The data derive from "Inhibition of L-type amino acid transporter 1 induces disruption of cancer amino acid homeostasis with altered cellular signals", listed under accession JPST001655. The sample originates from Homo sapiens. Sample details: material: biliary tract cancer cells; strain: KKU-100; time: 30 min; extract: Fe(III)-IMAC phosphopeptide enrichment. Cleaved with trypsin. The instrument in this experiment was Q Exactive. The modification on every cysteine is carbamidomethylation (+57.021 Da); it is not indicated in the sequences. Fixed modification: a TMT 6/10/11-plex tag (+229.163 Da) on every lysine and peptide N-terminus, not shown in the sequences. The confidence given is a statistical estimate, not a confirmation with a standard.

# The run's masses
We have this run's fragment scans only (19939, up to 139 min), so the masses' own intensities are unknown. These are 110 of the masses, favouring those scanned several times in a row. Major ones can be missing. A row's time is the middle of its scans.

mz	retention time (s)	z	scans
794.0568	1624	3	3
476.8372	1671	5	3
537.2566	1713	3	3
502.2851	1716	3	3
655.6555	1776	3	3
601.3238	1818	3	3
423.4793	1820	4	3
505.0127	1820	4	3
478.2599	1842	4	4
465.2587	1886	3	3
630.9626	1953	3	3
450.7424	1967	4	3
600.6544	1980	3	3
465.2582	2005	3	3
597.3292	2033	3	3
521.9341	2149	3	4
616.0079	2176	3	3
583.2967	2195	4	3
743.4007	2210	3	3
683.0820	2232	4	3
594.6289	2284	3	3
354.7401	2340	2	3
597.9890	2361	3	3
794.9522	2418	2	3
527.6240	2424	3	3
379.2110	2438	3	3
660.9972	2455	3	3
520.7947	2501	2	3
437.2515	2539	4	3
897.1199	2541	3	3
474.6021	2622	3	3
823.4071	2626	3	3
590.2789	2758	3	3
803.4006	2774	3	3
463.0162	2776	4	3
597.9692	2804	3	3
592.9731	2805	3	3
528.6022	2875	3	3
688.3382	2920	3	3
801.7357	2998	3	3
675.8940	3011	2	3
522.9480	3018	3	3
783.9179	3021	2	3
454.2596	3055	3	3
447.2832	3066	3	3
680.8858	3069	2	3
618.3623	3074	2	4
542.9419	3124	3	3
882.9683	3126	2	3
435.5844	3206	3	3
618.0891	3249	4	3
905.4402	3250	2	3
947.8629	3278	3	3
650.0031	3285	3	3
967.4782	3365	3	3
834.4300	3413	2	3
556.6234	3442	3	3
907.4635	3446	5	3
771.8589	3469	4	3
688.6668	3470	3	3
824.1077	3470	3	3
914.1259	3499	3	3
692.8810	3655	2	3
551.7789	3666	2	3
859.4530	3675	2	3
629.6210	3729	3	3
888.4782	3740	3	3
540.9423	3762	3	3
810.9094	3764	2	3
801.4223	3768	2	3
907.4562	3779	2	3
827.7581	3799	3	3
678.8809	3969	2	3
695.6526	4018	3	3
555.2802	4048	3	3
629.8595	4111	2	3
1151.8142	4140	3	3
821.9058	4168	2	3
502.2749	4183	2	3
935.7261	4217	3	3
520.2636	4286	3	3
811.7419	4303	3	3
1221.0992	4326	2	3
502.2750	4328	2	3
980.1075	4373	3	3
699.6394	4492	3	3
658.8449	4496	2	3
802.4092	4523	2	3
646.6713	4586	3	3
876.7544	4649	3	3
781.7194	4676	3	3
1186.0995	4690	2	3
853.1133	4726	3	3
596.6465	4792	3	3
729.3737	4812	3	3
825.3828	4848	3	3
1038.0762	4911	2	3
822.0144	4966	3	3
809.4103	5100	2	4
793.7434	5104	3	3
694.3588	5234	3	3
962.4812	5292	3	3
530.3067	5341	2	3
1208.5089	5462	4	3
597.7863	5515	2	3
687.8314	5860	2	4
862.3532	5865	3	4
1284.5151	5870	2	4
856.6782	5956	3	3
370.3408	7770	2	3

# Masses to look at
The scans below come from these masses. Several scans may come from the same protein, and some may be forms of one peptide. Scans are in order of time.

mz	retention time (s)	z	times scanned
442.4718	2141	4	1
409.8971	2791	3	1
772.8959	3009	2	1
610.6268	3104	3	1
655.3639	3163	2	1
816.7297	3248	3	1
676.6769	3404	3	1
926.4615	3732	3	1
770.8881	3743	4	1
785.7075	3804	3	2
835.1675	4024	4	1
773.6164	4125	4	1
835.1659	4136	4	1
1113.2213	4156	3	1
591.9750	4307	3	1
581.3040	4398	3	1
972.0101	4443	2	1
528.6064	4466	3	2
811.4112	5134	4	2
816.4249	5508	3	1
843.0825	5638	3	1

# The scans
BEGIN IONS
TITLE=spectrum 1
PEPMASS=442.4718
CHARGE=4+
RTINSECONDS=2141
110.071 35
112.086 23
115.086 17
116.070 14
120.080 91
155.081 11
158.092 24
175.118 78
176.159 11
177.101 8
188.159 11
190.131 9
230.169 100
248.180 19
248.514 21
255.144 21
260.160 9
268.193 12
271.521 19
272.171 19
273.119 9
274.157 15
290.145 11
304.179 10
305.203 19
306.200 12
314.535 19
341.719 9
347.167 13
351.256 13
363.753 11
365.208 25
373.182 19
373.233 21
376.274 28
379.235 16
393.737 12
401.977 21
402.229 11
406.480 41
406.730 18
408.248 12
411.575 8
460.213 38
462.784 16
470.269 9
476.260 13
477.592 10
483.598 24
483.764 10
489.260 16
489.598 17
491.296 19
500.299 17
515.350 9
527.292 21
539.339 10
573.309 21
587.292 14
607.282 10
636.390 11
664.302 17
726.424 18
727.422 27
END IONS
Marked peaks: none
Possible peptides: unassigned

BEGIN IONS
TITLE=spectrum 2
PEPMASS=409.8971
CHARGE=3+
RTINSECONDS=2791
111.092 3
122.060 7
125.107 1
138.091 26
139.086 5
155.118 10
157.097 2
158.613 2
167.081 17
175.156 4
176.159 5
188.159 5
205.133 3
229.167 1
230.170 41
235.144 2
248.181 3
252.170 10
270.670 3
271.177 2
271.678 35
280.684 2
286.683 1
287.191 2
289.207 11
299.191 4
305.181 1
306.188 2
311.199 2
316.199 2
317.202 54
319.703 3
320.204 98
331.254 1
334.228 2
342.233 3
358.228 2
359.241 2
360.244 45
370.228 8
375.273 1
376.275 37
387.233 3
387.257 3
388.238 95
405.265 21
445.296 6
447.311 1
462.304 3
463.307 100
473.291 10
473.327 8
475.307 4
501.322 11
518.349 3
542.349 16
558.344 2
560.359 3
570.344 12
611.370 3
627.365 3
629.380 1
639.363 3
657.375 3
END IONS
Marked peaks:
376.275,y1
463.307,y2
560.359,y3
280.684,y3(2+)
317.202,b1
388.238,b2
501.322,b3
445.296,y2-H2O
542.349,y3-H2O
271.678,y3-H2O(2+)
629.380,y4-H3PO4
370.228,b2-H2O
570.344,b4-H3PO4
289.207,a1
360.244,a2
473.327,a3
230.170,cleaved tag
Possible peptides:
* SALS(+79.97)PSK (99%)
Protein: E3 SUMO-protein ligase RanBP2 (RANBP2, P49792) (or a close relative)

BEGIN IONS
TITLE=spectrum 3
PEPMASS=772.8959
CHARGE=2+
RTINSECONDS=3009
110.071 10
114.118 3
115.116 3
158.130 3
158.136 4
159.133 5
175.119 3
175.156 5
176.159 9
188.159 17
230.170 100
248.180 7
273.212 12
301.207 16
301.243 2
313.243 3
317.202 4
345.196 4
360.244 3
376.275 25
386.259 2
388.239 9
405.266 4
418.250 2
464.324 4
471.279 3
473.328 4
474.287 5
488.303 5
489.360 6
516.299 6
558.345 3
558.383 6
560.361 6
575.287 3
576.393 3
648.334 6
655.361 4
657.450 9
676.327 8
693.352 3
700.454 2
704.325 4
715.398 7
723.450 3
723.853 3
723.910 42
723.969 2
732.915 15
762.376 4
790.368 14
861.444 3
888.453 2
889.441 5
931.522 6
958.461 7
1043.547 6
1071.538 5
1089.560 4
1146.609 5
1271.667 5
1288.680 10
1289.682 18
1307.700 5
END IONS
Marked peaks:
376.275,y1
489.360,y2
301.207,b1
388.239,b2
516.299,b3
676.327,b4
790.368,b5
889.441,b6
558.383,y3-H3PO4
657.450,y4-H3PO4
931.522,y6-H3PO4
1146.609,y8-H3PO4
958.461,b7-H3PO4
1071.538,b8-H3PO4
273.212,a1
360.244,a2
488.303,a3
648.334,a4
762.376,a5
861.444,a6
723.910,precursor-H3PO4(2+)
230.170,cleaved tag
Possible peptides:
* ASQCNVS(+79.97)LK (99%)
Protein: CTD small phosphatase-like protein (CTDSPL, O15194)

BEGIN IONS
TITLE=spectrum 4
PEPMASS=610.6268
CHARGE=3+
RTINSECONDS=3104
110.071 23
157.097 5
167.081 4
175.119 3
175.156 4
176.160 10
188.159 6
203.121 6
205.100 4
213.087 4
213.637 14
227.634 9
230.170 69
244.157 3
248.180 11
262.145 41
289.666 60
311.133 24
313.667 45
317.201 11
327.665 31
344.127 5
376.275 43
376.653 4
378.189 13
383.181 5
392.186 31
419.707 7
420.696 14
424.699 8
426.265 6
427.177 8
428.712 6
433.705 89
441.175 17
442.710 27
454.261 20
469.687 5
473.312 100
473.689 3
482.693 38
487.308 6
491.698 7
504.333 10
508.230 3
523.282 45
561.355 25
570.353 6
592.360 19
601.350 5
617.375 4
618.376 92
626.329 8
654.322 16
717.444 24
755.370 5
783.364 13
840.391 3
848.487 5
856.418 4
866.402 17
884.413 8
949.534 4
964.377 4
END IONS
Marked peaks:
376.275,y1
504.333,y2
561.355,y3
618.376,y4
717.444,y5
848.487,y6
949.534,y7
317.201,b1
454.261,b2
227.634,b2(2+)
311.133,b3(2+)
376.653,b4(2+)
441.175,b5(2+)
491.698,b6(2+)
487.308,y2-NH3
244.157,y2-NH3(2+)
601.350,y4-NH3
523.282,b3-H3PO4
262.145,b3-H3PO4(2+)
654.322,b4-H3PO4
327.665,b4-H3PO4(2+)
783.364,b5-H3PO4
392.186,b5-H3PO4(2+)
884.413,b6-H3PO4
964.377,b6-H2O
442.710,b6-H3PO4(2+)
482.693,b6-H2O(2+)
508.230,b7-H3PO4(2+)
426.265,a2
157.097,int. VG
110.071,immonium H
230.170,cleaved tag
Possible peptides:
* SHS(+79.97)METMVGGQK (99%)
Protein: Rap1 GTPase-activating protein 2 (RAP1GAP2, Q684P5)

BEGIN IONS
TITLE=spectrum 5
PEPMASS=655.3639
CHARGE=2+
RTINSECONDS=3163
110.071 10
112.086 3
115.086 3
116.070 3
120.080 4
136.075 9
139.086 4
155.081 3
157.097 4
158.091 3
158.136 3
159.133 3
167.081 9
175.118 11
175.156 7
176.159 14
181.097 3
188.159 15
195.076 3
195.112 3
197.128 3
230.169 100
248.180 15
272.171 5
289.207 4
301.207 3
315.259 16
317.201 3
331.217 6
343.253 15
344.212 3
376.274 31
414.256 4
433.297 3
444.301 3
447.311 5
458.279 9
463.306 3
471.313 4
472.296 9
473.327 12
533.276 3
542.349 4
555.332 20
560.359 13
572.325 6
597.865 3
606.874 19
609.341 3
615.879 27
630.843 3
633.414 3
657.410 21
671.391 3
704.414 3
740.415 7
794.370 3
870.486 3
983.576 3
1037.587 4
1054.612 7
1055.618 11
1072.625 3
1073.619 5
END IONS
Marked peaks:
376.274,y1
463.306,y2
560.359,y3
657.410,y4
343.253,b1
472.296,b2
542.349,y3-H2O
555.332,b3-H3PO4
315.259,a1
444.301,a2
230.169,cleaved tag
Possible peptides:
* LET(+79.97)PPSK (99%)
Protein: Nuclear pore complex protein Nup214 (NUP214, P35658)

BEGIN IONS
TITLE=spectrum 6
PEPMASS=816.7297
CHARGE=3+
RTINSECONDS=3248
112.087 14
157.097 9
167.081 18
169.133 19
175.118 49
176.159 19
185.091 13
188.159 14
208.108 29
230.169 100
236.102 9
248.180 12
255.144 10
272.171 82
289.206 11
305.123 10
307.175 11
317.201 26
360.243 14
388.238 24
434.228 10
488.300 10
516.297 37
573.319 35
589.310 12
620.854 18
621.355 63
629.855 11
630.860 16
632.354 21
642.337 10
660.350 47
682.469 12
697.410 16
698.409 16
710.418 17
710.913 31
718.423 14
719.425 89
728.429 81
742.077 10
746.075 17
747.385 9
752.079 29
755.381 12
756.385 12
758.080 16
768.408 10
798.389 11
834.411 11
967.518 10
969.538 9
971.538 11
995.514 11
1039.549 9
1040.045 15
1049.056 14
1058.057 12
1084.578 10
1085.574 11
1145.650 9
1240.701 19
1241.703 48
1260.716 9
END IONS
Marked peaks:
175.118,y1
272.171,y2
317.201,b1
388.238,b2
516.297,b3
573.319,b4
660.350,b5
747.385,b6
255.144,y2-NH3
1240.701,y9-H3PO4
620.854,y9-H3PO4(2+)
642.337,b5-H2O
289.206,a1
360.243,a2
488.300,a3
632.354,a5
112.087,immonium R-NH3
230.169,cleaved tag
Possible peptides:
* SAQGSSS(+79.97)PVPSMVQKS(+79.97)PR (85%)
* SAQGSSS(+79.97)PVPS(+79.97)MVQKSPR (10%)
Protein: Nuclear pore complex protein Nup214 (NUP214, P35658)

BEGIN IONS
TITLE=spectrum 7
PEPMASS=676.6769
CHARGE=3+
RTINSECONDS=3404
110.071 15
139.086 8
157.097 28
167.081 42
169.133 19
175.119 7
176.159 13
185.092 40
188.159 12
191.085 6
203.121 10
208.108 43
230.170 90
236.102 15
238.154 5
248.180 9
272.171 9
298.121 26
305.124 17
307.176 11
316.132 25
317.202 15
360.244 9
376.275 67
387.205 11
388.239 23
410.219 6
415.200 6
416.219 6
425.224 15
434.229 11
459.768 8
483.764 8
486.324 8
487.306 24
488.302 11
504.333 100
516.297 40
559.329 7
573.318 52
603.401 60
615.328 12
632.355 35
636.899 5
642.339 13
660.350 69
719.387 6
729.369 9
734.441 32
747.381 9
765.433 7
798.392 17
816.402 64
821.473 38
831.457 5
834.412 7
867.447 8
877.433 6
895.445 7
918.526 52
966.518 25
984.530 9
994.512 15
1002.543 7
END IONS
Against scan 6, the neutral mass is about 420.16 Da lighter. Recurring here: scan 6's b1, b2, b3, b4, b5 and b6.
Marked peaks:
376.275,y1
504.333,y2
603.401,y3
734.441,y4
821.473,y5
918.526,y6
459.768,y6(2+)
317.202,b1
388.239,b2
516.297,b3
573.318,b4
660.350,b5
747.381,b6
486.324,y2-H2O
487.306,y2-NH3
642.339,b5-H2O
729.369,b6-H2O
816.402,b7-H3PO4
360.244,a2
488.302,a3
632.355,a5
719.387,a6
157.097,int. PS-CO
167.081,int. PS-H2O
185.092,int. PS
298.121,int. PSM-H2O
316.132,int. PSM
415.200,int. VPSM
230.170,cleaved tag
Possible peptides:
* SAQGSSS(+79.97)PVPSMVQK (98%)
Protein: Nuclear pore complex protein Nup214 (NUP214, P35658)

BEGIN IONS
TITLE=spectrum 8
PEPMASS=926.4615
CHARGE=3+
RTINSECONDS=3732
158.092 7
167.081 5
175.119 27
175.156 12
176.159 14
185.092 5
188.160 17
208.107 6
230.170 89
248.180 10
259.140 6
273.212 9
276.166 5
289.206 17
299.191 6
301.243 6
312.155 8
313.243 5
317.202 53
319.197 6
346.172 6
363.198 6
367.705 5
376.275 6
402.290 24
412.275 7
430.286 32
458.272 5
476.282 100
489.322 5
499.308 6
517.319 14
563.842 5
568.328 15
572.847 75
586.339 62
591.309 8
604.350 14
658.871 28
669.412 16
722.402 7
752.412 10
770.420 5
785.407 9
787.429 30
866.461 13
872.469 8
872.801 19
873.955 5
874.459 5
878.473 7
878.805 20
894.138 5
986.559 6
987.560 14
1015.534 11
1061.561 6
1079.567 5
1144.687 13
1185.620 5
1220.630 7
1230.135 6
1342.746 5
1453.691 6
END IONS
Marked peaks:
175.119,y1
276.166,y2
363.198,y3
476.282,y4
591.309,y5
787.429,y7
1144.687,y8
572.847,y8(2+)
317.202,b1
430.286,b2
517.319,b3
604.350,b4
158.092,y1-NH3
259.140,y2-NH3
346.172,y3-NH3
458.272,y4-H2O
563.842,y8-H2O(2+)
1342.746,y10-CH4SO
412.275,b2-H2O
499.308,b3-H2O
586.339,b4-H2O
770.420,b6-H3PO4
289.206,a1
402.290,a2
489.322,a3
167.081,int. SP-H2O
185.092,int. SP
312.155,int. PVD
669.412,int. DKPV
230.170,cleaved tag
Possible peptides:
* SISSPS(+79.97)VSSETM(+15.99)DKPVDLSTR (45%)
* SISSPSVSSET(+79.97)M(+15.99)DKPVDLSTR (25%)
* SISSPSVS(+79.97)SETM(+15.99)DKPVDLSTR (15%)
* SISSPSVSS(+79.97)ETM(+15.99)DKPVDLSTR (5%)
Protein: E3 SUMO-protein ligase RanBP2 (RANBP2, P49792)

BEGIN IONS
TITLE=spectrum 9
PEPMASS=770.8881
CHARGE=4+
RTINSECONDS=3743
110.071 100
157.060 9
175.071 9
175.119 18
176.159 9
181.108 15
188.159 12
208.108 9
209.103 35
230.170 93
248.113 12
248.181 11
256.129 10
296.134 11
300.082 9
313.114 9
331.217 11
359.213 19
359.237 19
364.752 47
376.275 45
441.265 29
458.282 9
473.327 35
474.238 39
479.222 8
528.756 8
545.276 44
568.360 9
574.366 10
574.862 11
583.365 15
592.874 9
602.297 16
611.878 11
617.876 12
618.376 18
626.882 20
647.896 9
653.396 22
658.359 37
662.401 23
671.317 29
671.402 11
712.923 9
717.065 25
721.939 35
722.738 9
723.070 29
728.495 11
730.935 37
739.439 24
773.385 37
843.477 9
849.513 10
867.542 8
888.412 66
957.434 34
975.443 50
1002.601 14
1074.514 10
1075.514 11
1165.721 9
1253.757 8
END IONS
Marked peaks:
376.275,y1
728.495,y4
364.752,y4(2+)
359.213,b1
474.238,b2
545.276,b3
658.359,b4
773.385,b5
888.412,b6
975.443,b7
1074.514,b8
1165.721,y9-H3PO4
583.365,y9-H3PO4(2+)
626.882,y10-H3PO4(2+)
662.401,y11-H3PO4(2+)
730.935,y12-H3PO4(2+)
331.217,a1
157.060,int. SS-H2O
175.071,int. SS
181.108,int. HA-CO
209.103,int. HA
256.129,int. ASP
296.134,int. HAS
110.071,immonium H
230.170,cleaved tag
1075.514,b8 isotope
Possible peptides:
* EDALDDSVSSSSVHASPLASS(+79.97)PVRK with an M+1 precursor (50%)
* EDALDDSVSSSSVHAS(+79.97)PLASSPVRK with an M+1 precursor (35%)
* EDALDDSVSSSSVHASPLAS(+79.97)SPVRK with an M+1 precursor (15%)
Protein: E3 SUMO-protein ligase RanBP2 (RANBP2, P49792) (or a close relative)

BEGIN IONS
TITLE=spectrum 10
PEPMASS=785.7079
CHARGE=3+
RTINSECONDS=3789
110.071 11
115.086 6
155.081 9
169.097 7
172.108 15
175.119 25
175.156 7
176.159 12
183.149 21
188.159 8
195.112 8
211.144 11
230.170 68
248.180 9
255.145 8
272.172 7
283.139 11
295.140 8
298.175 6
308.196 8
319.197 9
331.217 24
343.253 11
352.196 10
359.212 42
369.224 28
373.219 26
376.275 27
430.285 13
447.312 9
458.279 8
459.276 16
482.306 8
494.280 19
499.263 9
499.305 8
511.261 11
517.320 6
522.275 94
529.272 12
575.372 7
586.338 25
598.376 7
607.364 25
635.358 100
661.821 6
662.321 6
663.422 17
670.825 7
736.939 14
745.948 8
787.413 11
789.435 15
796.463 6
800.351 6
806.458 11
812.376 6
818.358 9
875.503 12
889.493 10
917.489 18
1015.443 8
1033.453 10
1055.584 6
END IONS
Marked peaks:
175.119,y1
373.219,y3
359.212,b1
522.275,b2
635.358,b3
789.435,b5
917.489,b6
529.272,y5-H3PO4
818.358,y8-H3PO4
1033.453,y10-H3PO4
670.825,y13-H3PO4(2+)
331.217,a1
494.280,a2
607.364,a3
889.493,a6
155.081,int. PG
183.149,int. IP-CO
195.112,int. PP
211.144,int. IP
283.139,int. PGQ
298.175,int. PLS
308.196,int. PPL
230.170,cleaved tag
Possible peptides:
* EYIPGQPPLSQSSDSS(+79.97)PTR (75%)
* EYIPGQPPLSQSSDS(+79.97)SPTR (20%)
Protein: Bifunctional glutamate/proline--tRNA ligase (EPRS1, P07814)

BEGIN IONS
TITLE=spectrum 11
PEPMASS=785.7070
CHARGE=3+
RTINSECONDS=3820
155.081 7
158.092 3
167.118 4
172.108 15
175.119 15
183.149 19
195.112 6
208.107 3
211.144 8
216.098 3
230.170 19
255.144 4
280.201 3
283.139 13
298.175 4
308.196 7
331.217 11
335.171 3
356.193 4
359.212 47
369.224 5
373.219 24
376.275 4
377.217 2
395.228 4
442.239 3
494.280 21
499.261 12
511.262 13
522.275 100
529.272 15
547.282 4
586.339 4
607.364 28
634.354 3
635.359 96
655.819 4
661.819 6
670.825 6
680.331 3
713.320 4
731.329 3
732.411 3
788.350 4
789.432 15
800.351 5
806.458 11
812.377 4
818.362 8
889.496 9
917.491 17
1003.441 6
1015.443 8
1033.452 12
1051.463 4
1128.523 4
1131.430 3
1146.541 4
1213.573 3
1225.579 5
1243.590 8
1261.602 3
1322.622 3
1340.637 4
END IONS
Marked peaks:
175.119,y1
373.219,y3
1131.430,y10
359.212,b1
522.275,b2
635.359,b3
732.411,b4
789.432,b5
917.491,b6
158.092,y1-NH3
356.193,y3-NH3
442.239,y4-H3PO4
529.272,y5-H3PO4
731.329,y7-H3PO4
818.362,y8-H3PO4
1033.452,y10-H3PO4
1146.541,y11-H3PO4
1243.590,y12-H3PO4
1340.637,y13-H3PO4
670.825,y13-H3PO4(2+)
331.217,a1
494.280,a2
607.364,a3
889.496,a6
155.081,int. PG
167.118,int. PP-CO
183.149,int. IP-CO
195.112,int. PP
211.144,int. IP
216.098,int. SQ
283.139,int. PGQ
298.175,int. PLS
308.196,int. PPL
395.228,int. PPLS
230.170,cleaved tag
Possible peptides:
* EYIPGQPPLSQSSDSS(+79.97)PTR (70%)
* EYIPGQPPLSQSS(+79.97)DSSPTR (15%)
* EYIPGQPPLSQS(+79.97)SDSSPTR (5%)
* EYIPGQPPLSQSSDS(+79.97)SPTR (5%)
Protein: Bifunctional glutamate/proline--tRNA ligase (EPRS1, P07814)

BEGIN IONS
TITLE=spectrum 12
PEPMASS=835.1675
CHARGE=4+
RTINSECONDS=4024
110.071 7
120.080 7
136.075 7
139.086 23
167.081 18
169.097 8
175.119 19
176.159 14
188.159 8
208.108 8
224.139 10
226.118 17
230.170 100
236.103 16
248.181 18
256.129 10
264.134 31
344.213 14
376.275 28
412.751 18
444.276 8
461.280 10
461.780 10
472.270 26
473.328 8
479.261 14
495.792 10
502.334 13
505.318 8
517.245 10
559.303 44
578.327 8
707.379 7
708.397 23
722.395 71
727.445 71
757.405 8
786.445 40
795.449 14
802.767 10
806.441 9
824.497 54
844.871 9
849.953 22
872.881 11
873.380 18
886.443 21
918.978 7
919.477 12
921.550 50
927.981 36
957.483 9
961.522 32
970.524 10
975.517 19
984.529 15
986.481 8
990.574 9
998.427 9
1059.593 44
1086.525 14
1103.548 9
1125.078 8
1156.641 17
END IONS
Marked peaks:
175.119,y1
502.334,y4
727.445,y6
824.497,y7
412.751,y7(2+)
921.550,y8
461.280,y8(2+)
344.213,b1
472.270,b2
559.303,b3
757.405,b5
886.443,b6
957.483,b7
1086.525,b8
722.395,b9(2+)
806.441,b11(2+)
849.953,b12(2+)
990.574,y9-H3PO4
495.792,y9-H3PO4(2+)
927.981,b14-H3PO4(2+)
984.529,b15-H3PO4(2+)
444.276,a2
169.097,int. PA
226.118,int. PQ
256.129,int. PAS
230.170,cleaved tag
461.780,y8(2+) isotope
Possible peptides:
* NQSPTEAEKPASSS(+79.97)LPSS(+79.97)PPPQLLTR (55%)
* NQSPTEAEKPASS(+79.97)SLPSS(+79.97)PPPQLLTR (30%)
* NQSPTEAEKPAS(+79.97)SSLPSS(+79.97)PPPQLLTR (5%)
* NQSPTEAEKPASSSLPS(+79.97)S(+79.97)PPPQLLTR (5%)
Protein: Nuclear pore complex protein Nup88 (NUP88, Q99567)

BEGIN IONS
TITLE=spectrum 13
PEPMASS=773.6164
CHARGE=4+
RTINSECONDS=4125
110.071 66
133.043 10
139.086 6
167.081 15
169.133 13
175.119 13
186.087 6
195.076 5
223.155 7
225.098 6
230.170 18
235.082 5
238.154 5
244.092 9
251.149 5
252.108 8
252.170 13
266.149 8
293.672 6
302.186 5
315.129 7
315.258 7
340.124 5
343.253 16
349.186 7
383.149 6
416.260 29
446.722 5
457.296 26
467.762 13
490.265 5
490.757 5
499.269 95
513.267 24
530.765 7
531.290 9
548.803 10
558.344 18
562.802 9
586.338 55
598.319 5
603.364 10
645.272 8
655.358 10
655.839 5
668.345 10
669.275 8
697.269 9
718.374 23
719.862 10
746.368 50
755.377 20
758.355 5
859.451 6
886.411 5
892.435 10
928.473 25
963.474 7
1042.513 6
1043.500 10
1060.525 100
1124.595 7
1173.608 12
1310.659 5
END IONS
Marked peaks:
175.119,y1
416.260,y3
531.290,y4
266.149,y4(2+)
668.345,y5
755.377,y6
892.435,y7
446.722,y7(2+)
963.474,y8
1060.525,y9
530.765,y9(2+)
1173.608,y10
1310.659,y11
655.839,y11(2+)
343.253,b1
457.296,b2
586.338,b3
746.368,b4
859.451,b5
1042.513,y9-H2O
1043.500,y9-NH3
928.473,b6-H3PO4
1124.595,b8-H3PO4
315.258,a1
558.344,a3
718.374,a4
186.087,int. AN
223.155,int. HL-CO
225.098,int. HS
244.092,int. NE
251.149,int. HL
252.108,int. NH
315.129,int. ANE
340.124,int. SHD
383.149,int. MNH
645.272,int. PAHSHD
110.071,immonium H
133.043,immonium C(cam)
230.170,cleaved tag
Possible peptides:
* LNECIS(+79.97)PVANEMNHLPAHSHDLQR (99%)
Protein: Nuclear autoantigen Sp-100 (SP100, P23497)

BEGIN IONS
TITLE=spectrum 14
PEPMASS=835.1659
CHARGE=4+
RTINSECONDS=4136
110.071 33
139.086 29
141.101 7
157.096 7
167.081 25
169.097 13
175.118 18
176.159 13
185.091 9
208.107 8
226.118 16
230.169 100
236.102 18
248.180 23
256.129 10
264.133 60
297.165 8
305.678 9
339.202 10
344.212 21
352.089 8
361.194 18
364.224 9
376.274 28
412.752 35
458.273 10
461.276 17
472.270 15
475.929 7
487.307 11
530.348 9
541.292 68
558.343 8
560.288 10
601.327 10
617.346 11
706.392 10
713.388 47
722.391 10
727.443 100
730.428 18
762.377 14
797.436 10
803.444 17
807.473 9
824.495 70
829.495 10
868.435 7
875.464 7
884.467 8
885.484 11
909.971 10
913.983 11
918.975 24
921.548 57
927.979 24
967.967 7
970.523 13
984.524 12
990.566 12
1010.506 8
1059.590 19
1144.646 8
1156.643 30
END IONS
Marked peaks:
175.118,y1
727.443,y6
364.224,y6(2+)
824.495,y7
412.752,y7(2+)
921.548,y8
461.276,y8(2+)
344.212,b1
472.270,b2
762.377,b9(2+)
807.473,y7-NH3
990.566,y9-H3PO4
541.292,b3-H3PO4
868.435,b6-H3PO4
713.388,b9-H3PO4(2+)
797.436,b11-H3PO4(2+)
884.467,b13-H3PO4(2+)
927.979,b14-H3PO4(2+)
967.967,b14-H2O(2+)
984.524,b15-H3PO4(2+)
141.101,int. PA-CO
157.096,int. PS-CO
167.081,int. PS-H2O
169.097,int. PA
185.091,int. PS
226.118,int. PQ
256.129,int. PAS
339.202,int. PQL
352.089,int. PSS(+79.97)
487.307,int. EK
558.343,int. AEK
885.484,int. PTEAEK
230.169,cleaved tag
Possible peptides:
* NQS(+79.97)PTEAEKPASSSLPSS(+79.97)PPPQLLTR (90%)
* NQS(+79.97)PTEAEKPASSSLPS(+79.97)SPPPQLLTR (5%)
Protein: Nuclear pore complex protein Nup88 (NUP88, Q99567)

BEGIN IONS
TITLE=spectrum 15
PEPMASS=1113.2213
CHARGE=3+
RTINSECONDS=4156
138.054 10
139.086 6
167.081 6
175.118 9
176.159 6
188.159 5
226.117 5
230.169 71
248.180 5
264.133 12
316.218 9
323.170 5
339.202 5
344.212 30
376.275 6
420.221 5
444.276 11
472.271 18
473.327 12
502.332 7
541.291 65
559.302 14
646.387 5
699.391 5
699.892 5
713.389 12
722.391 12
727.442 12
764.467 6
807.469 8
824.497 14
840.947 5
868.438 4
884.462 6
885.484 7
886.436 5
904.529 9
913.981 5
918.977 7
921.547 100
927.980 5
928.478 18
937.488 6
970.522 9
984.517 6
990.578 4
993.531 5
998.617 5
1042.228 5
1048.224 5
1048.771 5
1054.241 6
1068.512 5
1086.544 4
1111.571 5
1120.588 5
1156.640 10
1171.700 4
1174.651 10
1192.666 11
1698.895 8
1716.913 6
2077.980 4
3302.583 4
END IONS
Same neutral mass as scan 14, at another charge and at about the same time. A modification may sit on another residue here, which would move the fragments between the two sites. Shared peaks include that scan's b1, b2, y1, y6, y7 and y8.
Marked peaks:
175.118,y1
502.332,y4
727.442,y6
824.497,y7
921.547,y8
344.212,b1
472.271,b2
559.302,b3
807.469,y7-NH3
904.529,y8-NH3
990.578,y9-H3PO4
1174.651,y11-H3PO4
1716.913,y17-H3PO4
541.291,b3-H2O
868.438,b6-H3PO4
1068.512,b8-H3PO4
713.389,b9-H3PO4(2+)
840.947,b12-H3PO4(2+)
884.462,b13-H3PO4(2+)
927.980,b14-H3PO4(2+)
984.517,b15-H3PO4(2+)
316.218,a1
444.276,a2
226.117,int. PQ
323.170,int. PPQ
339.202,int. PQL
420.221,int. PPPQ
646.387,int. PPPQLL
230.169,cleaved tag
Possible peptides:
* NQSPT(+79.97)EAEKPASSSLPSS(+79.97)PPPQLLTR (65%)
* NQS(+79.97)PTEAEKPASSSLPSS(+79.97)PPPQLLTR (10%)
* NQSPTEAEKPAS(+79.97)SSLPSS(+79.97)PPPQLLTR (5%)
* NQSPT(+79.97)EAEKPASSSLPS(+79.97)SPPPQLLTR (5%)
Protein: Nuclear pore complex protein Nup88 (NUP88, Q99567)

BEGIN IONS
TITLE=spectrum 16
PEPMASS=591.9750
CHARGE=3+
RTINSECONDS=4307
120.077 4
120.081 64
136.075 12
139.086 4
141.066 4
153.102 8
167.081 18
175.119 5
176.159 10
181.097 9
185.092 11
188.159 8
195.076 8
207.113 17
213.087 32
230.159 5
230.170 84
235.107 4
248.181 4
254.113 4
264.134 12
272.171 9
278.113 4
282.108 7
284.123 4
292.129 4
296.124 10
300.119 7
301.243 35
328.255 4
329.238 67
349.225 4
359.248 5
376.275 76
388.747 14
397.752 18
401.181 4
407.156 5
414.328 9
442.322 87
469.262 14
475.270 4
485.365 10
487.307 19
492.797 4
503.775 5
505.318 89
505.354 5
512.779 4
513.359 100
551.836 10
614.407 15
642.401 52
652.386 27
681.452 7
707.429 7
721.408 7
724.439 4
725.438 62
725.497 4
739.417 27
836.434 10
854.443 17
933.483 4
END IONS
Marked peaks:
376.275,y1
505.318,y2
652.386,y3
739.417,y4
854.443,y5
329.238,b1
442.322,b2
513.359,b3
642.401,b4
359.248,y1-NH3
487.307,y2-H2O
721.408,y4-H2O
836.434,y5-H2O
933.483,y6-H2O
725.438,b5-H3PO4
301.243,a1
414.328,a2
485.365,a3
614.407,a4
185.092,int. PD-CO
207.113,int. SF-CO
213.087,int. PD
235.107,int. SF
282.108,int. PDS-H2O
300.119,int. PDS
120.081,immonium F
230.170,cleaved tag
Possible peptides:
* VLAET(+79.97)PDSFEK (99%)
Protein: Nuclear pore complex protein Nup88 (NUP88, Q99567)

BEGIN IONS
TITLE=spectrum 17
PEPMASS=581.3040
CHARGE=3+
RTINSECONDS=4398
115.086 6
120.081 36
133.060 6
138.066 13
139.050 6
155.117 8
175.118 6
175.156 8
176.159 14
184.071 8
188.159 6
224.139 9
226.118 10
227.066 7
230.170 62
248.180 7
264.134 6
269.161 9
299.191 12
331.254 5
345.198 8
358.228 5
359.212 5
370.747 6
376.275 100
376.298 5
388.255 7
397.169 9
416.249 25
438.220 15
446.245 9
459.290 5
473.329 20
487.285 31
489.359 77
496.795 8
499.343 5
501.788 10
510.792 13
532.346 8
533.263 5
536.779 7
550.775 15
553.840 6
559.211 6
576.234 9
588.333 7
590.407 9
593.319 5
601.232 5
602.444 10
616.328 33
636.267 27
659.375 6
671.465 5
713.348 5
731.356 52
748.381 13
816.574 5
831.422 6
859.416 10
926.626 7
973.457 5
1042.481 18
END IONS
Marked peaks:
376.275,y1
489.359,y2
602.444,y3
416.249,b1
487.285,b2
616.328,b3
731.356,b4
859.416,b5
973.457,b6
671.465,y4-H3PO4
713.348,b4-H2O
1042.481,b7-H3PO4
388.255,a1
459.290,a2
588.333,a3
831.422,a5
230.170,cleaved tag
Possible peptides:
* WAEDQNS(+79.97)LLK (99%)
Protein: E3 SUMO-protein ligase RanBP2 (RANBP2, P49792) (or a close relative)

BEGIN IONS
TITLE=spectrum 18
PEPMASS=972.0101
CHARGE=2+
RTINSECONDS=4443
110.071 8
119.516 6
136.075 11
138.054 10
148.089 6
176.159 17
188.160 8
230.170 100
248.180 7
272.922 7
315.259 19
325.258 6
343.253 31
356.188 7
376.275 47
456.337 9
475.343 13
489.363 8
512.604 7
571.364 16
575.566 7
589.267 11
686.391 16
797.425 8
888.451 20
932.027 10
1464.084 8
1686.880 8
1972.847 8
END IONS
Marked peaks:
376.275,y1
475.343,y2
343.253,b1
456.337,b2
571.364,b3
686.391,b4
888.451,b6
315.259,a1
230.170,cleaved tag
Possible peptides:
* IIDDSDS(+79.97)NLSVVK (35%)
* ILDDSDS(+79.97)NLSVVK (35%)
* IIDDSDSNLS(+79.97)VVK (30%)
Protein: E3 SUMO-protein ligase RanBP2 (RANBP2, P49792) (or a close relative)

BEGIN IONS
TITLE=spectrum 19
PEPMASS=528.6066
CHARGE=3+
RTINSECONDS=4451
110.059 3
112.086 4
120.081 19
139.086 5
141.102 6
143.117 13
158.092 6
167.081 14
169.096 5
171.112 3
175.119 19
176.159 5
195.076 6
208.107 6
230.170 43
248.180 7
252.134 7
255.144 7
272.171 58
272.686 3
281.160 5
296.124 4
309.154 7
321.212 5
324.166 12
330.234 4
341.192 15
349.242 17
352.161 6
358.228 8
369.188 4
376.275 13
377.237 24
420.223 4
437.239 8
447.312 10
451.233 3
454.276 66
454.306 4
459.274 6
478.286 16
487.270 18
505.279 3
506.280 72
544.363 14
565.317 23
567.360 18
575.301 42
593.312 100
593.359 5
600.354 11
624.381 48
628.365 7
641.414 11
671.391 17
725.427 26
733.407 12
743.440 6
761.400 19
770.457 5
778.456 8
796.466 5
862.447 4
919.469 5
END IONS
Marked peaks:
175.119,y1
272.171,y2
377.237,b1
506.280,b2
593.312,b3
761.400,b5
862.447,b6
919.469,b7
158.092,y1-NH3
255.144,y2-NH3
341.192,y3-H3PO4
454.276,y4-H3PO4
567.360,y5-H3PO4
324.166,y5-H2O(2+)
624.381,y6-H3PO4
725.427,y7-H3PO4
796.466,y8-H3PO4
575.301,b3-H2O
349.242,a1
478.286,a2
565.317,a3
733.407,a5
141.102,int. PA-CO
143.117,int. GI-CO
169.096,int. PA
171.112,int. GI
112.086,immonium R-NH3
120.081,immonium F
230.170,cleaved tag
Possible peptides:
* FESPATGILS(+79.97)PR (99%)
Protein: E3 SUMO-protein ligase RanBP2 (RANBP2, P49792)

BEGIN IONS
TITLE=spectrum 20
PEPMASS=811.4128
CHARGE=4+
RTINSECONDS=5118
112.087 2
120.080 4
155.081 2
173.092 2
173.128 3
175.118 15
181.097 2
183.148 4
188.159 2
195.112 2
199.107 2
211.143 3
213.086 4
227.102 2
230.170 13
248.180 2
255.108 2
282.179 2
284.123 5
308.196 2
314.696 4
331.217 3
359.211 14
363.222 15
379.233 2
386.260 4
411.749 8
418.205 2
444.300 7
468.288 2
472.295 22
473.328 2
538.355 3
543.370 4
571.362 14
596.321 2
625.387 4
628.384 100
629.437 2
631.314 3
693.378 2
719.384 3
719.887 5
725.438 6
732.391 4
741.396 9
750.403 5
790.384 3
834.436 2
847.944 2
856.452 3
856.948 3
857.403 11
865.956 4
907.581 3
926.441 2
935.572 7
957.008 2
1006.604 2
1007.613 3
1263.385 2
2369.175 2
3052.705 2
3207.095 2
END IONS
Marked peaks:
175.118,y1
418.205,y3
631.314,y5
857.403,y7
790.384,y11(2+)
359.211,b1
472.295,b2
571.362,b3
628.384,b4
725.438,b5
935.572,b7
1006.604,b8
741.396,y11-H3PO4(2+)
2369.175,b17-NH3
331.217,a1
444.300,a2
543.370,a3
907.581,a7
155.081,int. GP
183.148,int. PL-CO
195.112,int. PP
199.107,int. PE-CO
211.143,int. PL
227.102,int. PE
282.179,int. PLA
308.196,int. PPL
379.233,int. PPLA
112.087,immonium R-NH3
120.080,immonium F
230.170,cleaved tag
1007.613,b8 isotope
Possible peptides:
* ELVGPPLAETVFT(+79.97)PKTS(+79.97)PENVQDR (75%)
* ELVGPPLAET(+79.97)VFTPKTS(+79.97)PENVQDR (20%)
Protein: E3 SUMO-protein ligase RanBP2 (RANBP2, P49792)

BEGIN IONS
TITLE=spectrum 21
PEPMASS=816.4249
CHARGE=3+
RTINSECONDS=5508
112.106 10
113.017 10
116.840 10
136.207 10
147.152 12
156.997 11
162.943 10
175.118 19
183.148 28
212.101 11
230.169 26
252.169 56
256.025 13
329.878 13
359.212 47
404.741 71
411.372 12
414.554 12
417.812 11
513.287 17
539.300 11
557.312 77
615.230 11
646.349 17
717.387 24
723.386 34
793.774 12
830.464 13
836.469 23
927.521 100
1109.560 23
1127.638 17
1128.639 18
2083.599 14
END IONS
Marked peaks:
175.118,y1
646.349,y5
717.387,y6
830.464,y7
927.521,y8
1127.638,y10
359.212,b1
557.312,b3
539.300,b3-H2O
723.386,b5-H3PO4
836.469,b6-H3PO4
1109.560,b9-H3PO4
230.169,cleaved tag
1128.639,y10 isotope
Possible peptides:
* EPTPS(+79.97)IASDISLPIATQELR (65%)
* EPTPSIAS(+79.97)DISLPIATQELR (30%)
Protein: Extended synaptotagmin-2 (ESYT2, A0FGR8)

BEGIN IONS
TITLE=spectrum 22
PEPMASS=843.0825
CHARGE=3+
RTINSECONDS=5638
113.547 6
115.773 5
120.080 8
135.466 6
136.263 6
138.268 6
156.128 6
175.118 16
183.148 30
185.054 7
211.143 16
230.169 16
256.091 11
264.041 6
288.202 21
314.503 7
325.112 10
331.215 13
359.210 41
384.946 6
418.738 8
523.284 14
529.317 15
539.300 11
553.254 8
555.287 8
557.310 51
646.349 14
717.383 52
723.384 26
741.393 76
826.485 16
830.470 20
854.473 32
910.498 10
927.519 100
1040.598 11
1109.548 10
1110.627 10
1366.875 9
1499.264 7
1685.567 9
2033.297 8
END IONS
Marked peaks:
175.118,y1
288.202,y2
646.349,y5
717.383,y6
830.470,y7
927.519,y8
1040.598,y9
359.210,b1
557.310,b3
741.393,b5
854.473,b6
910.498,y8-NH3
539.300,b3-H2O
723.384,b5-H2O
331.215,a1
529.317,a3
826.485,a6
183.148,int. LP-CO
211.143,int. LP
230.169,cleaved tag
Possible peptides:
* EPTPSIAS(+79.97)DIS(+79.97)LPIATQELR (98%)
Protein: Extended synaptotagmin-2 (ESYT2, A0FGR8)

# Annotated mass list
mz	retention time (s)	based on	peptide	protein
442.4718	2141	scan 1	unknown	-
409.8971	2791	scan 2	SALS(+79.97)PSK	RANBP2 (or a close relative)
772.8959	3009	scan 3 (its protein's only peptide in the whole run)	ASQCNVS(+79.97)LK	CTDSPL (rests on one peptide)
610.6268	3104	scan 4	SHS(+79.97)METMVGGQK	RAP1GAP2
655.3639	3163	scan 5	LET(+79.97)PPSK	NUP214
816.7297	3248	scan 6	SAQGSSS(+79.97)PVPSMVQKS(+79.97)PR (site uncertain)	NUP214
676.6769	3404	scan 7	SAQGSSS(+79.97)PVPSMVQK	NUP214
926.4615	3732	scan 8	SISSPS(+79.97)VSSETM(+15.99)DKPVDLSTR (site uncertain)	RANBP2
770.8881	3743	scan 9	EDALDDSVSSSSVHASPLASS(+79.97)PVRK with an M+1 precursor (site uncertain)	RANBP2 (or a close relative)
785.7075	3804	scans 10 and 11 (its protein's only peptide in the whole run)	EYIPGQPPLSQSSDSS(+79.97)PTR (site uncertain)	EPRS1 (rests on one peptide)
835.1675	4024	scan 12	NQSPTEAEKPASSS(+79.97)LPSS(+79.97)PPPQLLTR (site uncertain)	NUP88
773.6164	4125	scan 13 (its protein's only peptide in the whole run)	LNECIS(+79.97)PVANEMNHLPAHSHDLQR	SP100 (rests on one peptide)
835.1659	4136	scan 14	NQS(+79.97)PTEAEKPASSSLPSS(+79.97)PPPQLLTR (site uncertain)	NUP88
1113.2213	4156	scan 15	NQSPT(+79.97)EAEKPASSSLPSS(+79.97)PPPQLLTR (site uncertain)	NUP88
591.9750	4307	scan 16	VLAET(+79.97)PDSFEK	NUP88
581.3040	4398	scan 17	WAEDQNS(+79.97)LLK	RANBP2 (or a close relative)
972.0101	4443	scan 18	IIDDSDS(+79.97)NLSVVK (site uncertain)	RANBP2 (or a close relative)
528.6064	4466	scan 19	FESPATGILS(+79.97)PR	RANBP2
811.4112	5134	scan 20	ELVGPPLAETVFT(+79.97)PKTS(+79.97)PENVQDR (site uncertain)	RANBP2
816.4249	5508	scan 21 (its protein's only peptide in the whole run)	EPTPS(+79.97)IASDISLPIATQELR (site uncertain)	ESYT2 (rests on one peptide)
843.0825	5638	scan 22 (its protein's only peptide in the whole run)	EPTPSIAS(+79.97)DIS(+79.97)LPIATQELR	ESYT2 (rests on one peptide)

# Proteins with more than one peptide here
- Scans 2, 8, 9, 17, 18, 19 and 20: 7 peptides of E3 SUMO-protein ligase RanBP2 (RANBP2, P49792). These scans cover residues 721-733, 803-812, 946-957, 1384-1407, 2231-2255, 2273-2279 and 2802-2822 of its 3224 residues. 4 of the peptides could also come from a close relative.
- Scans 5, 6 and 7: 3 peptides of Nuclear pore complex protein Nup214 (NUP214, P35658). These scans cover residues 651-668 and 1310-1316 of its 2090 residues.
- Scans 12, 14, 15 and 16: 2 peptides of Nuclear pore complex protein Nup88 (NUP88, Q99567). These scans cover residues 33-58 and 521-531 of its 741 residues.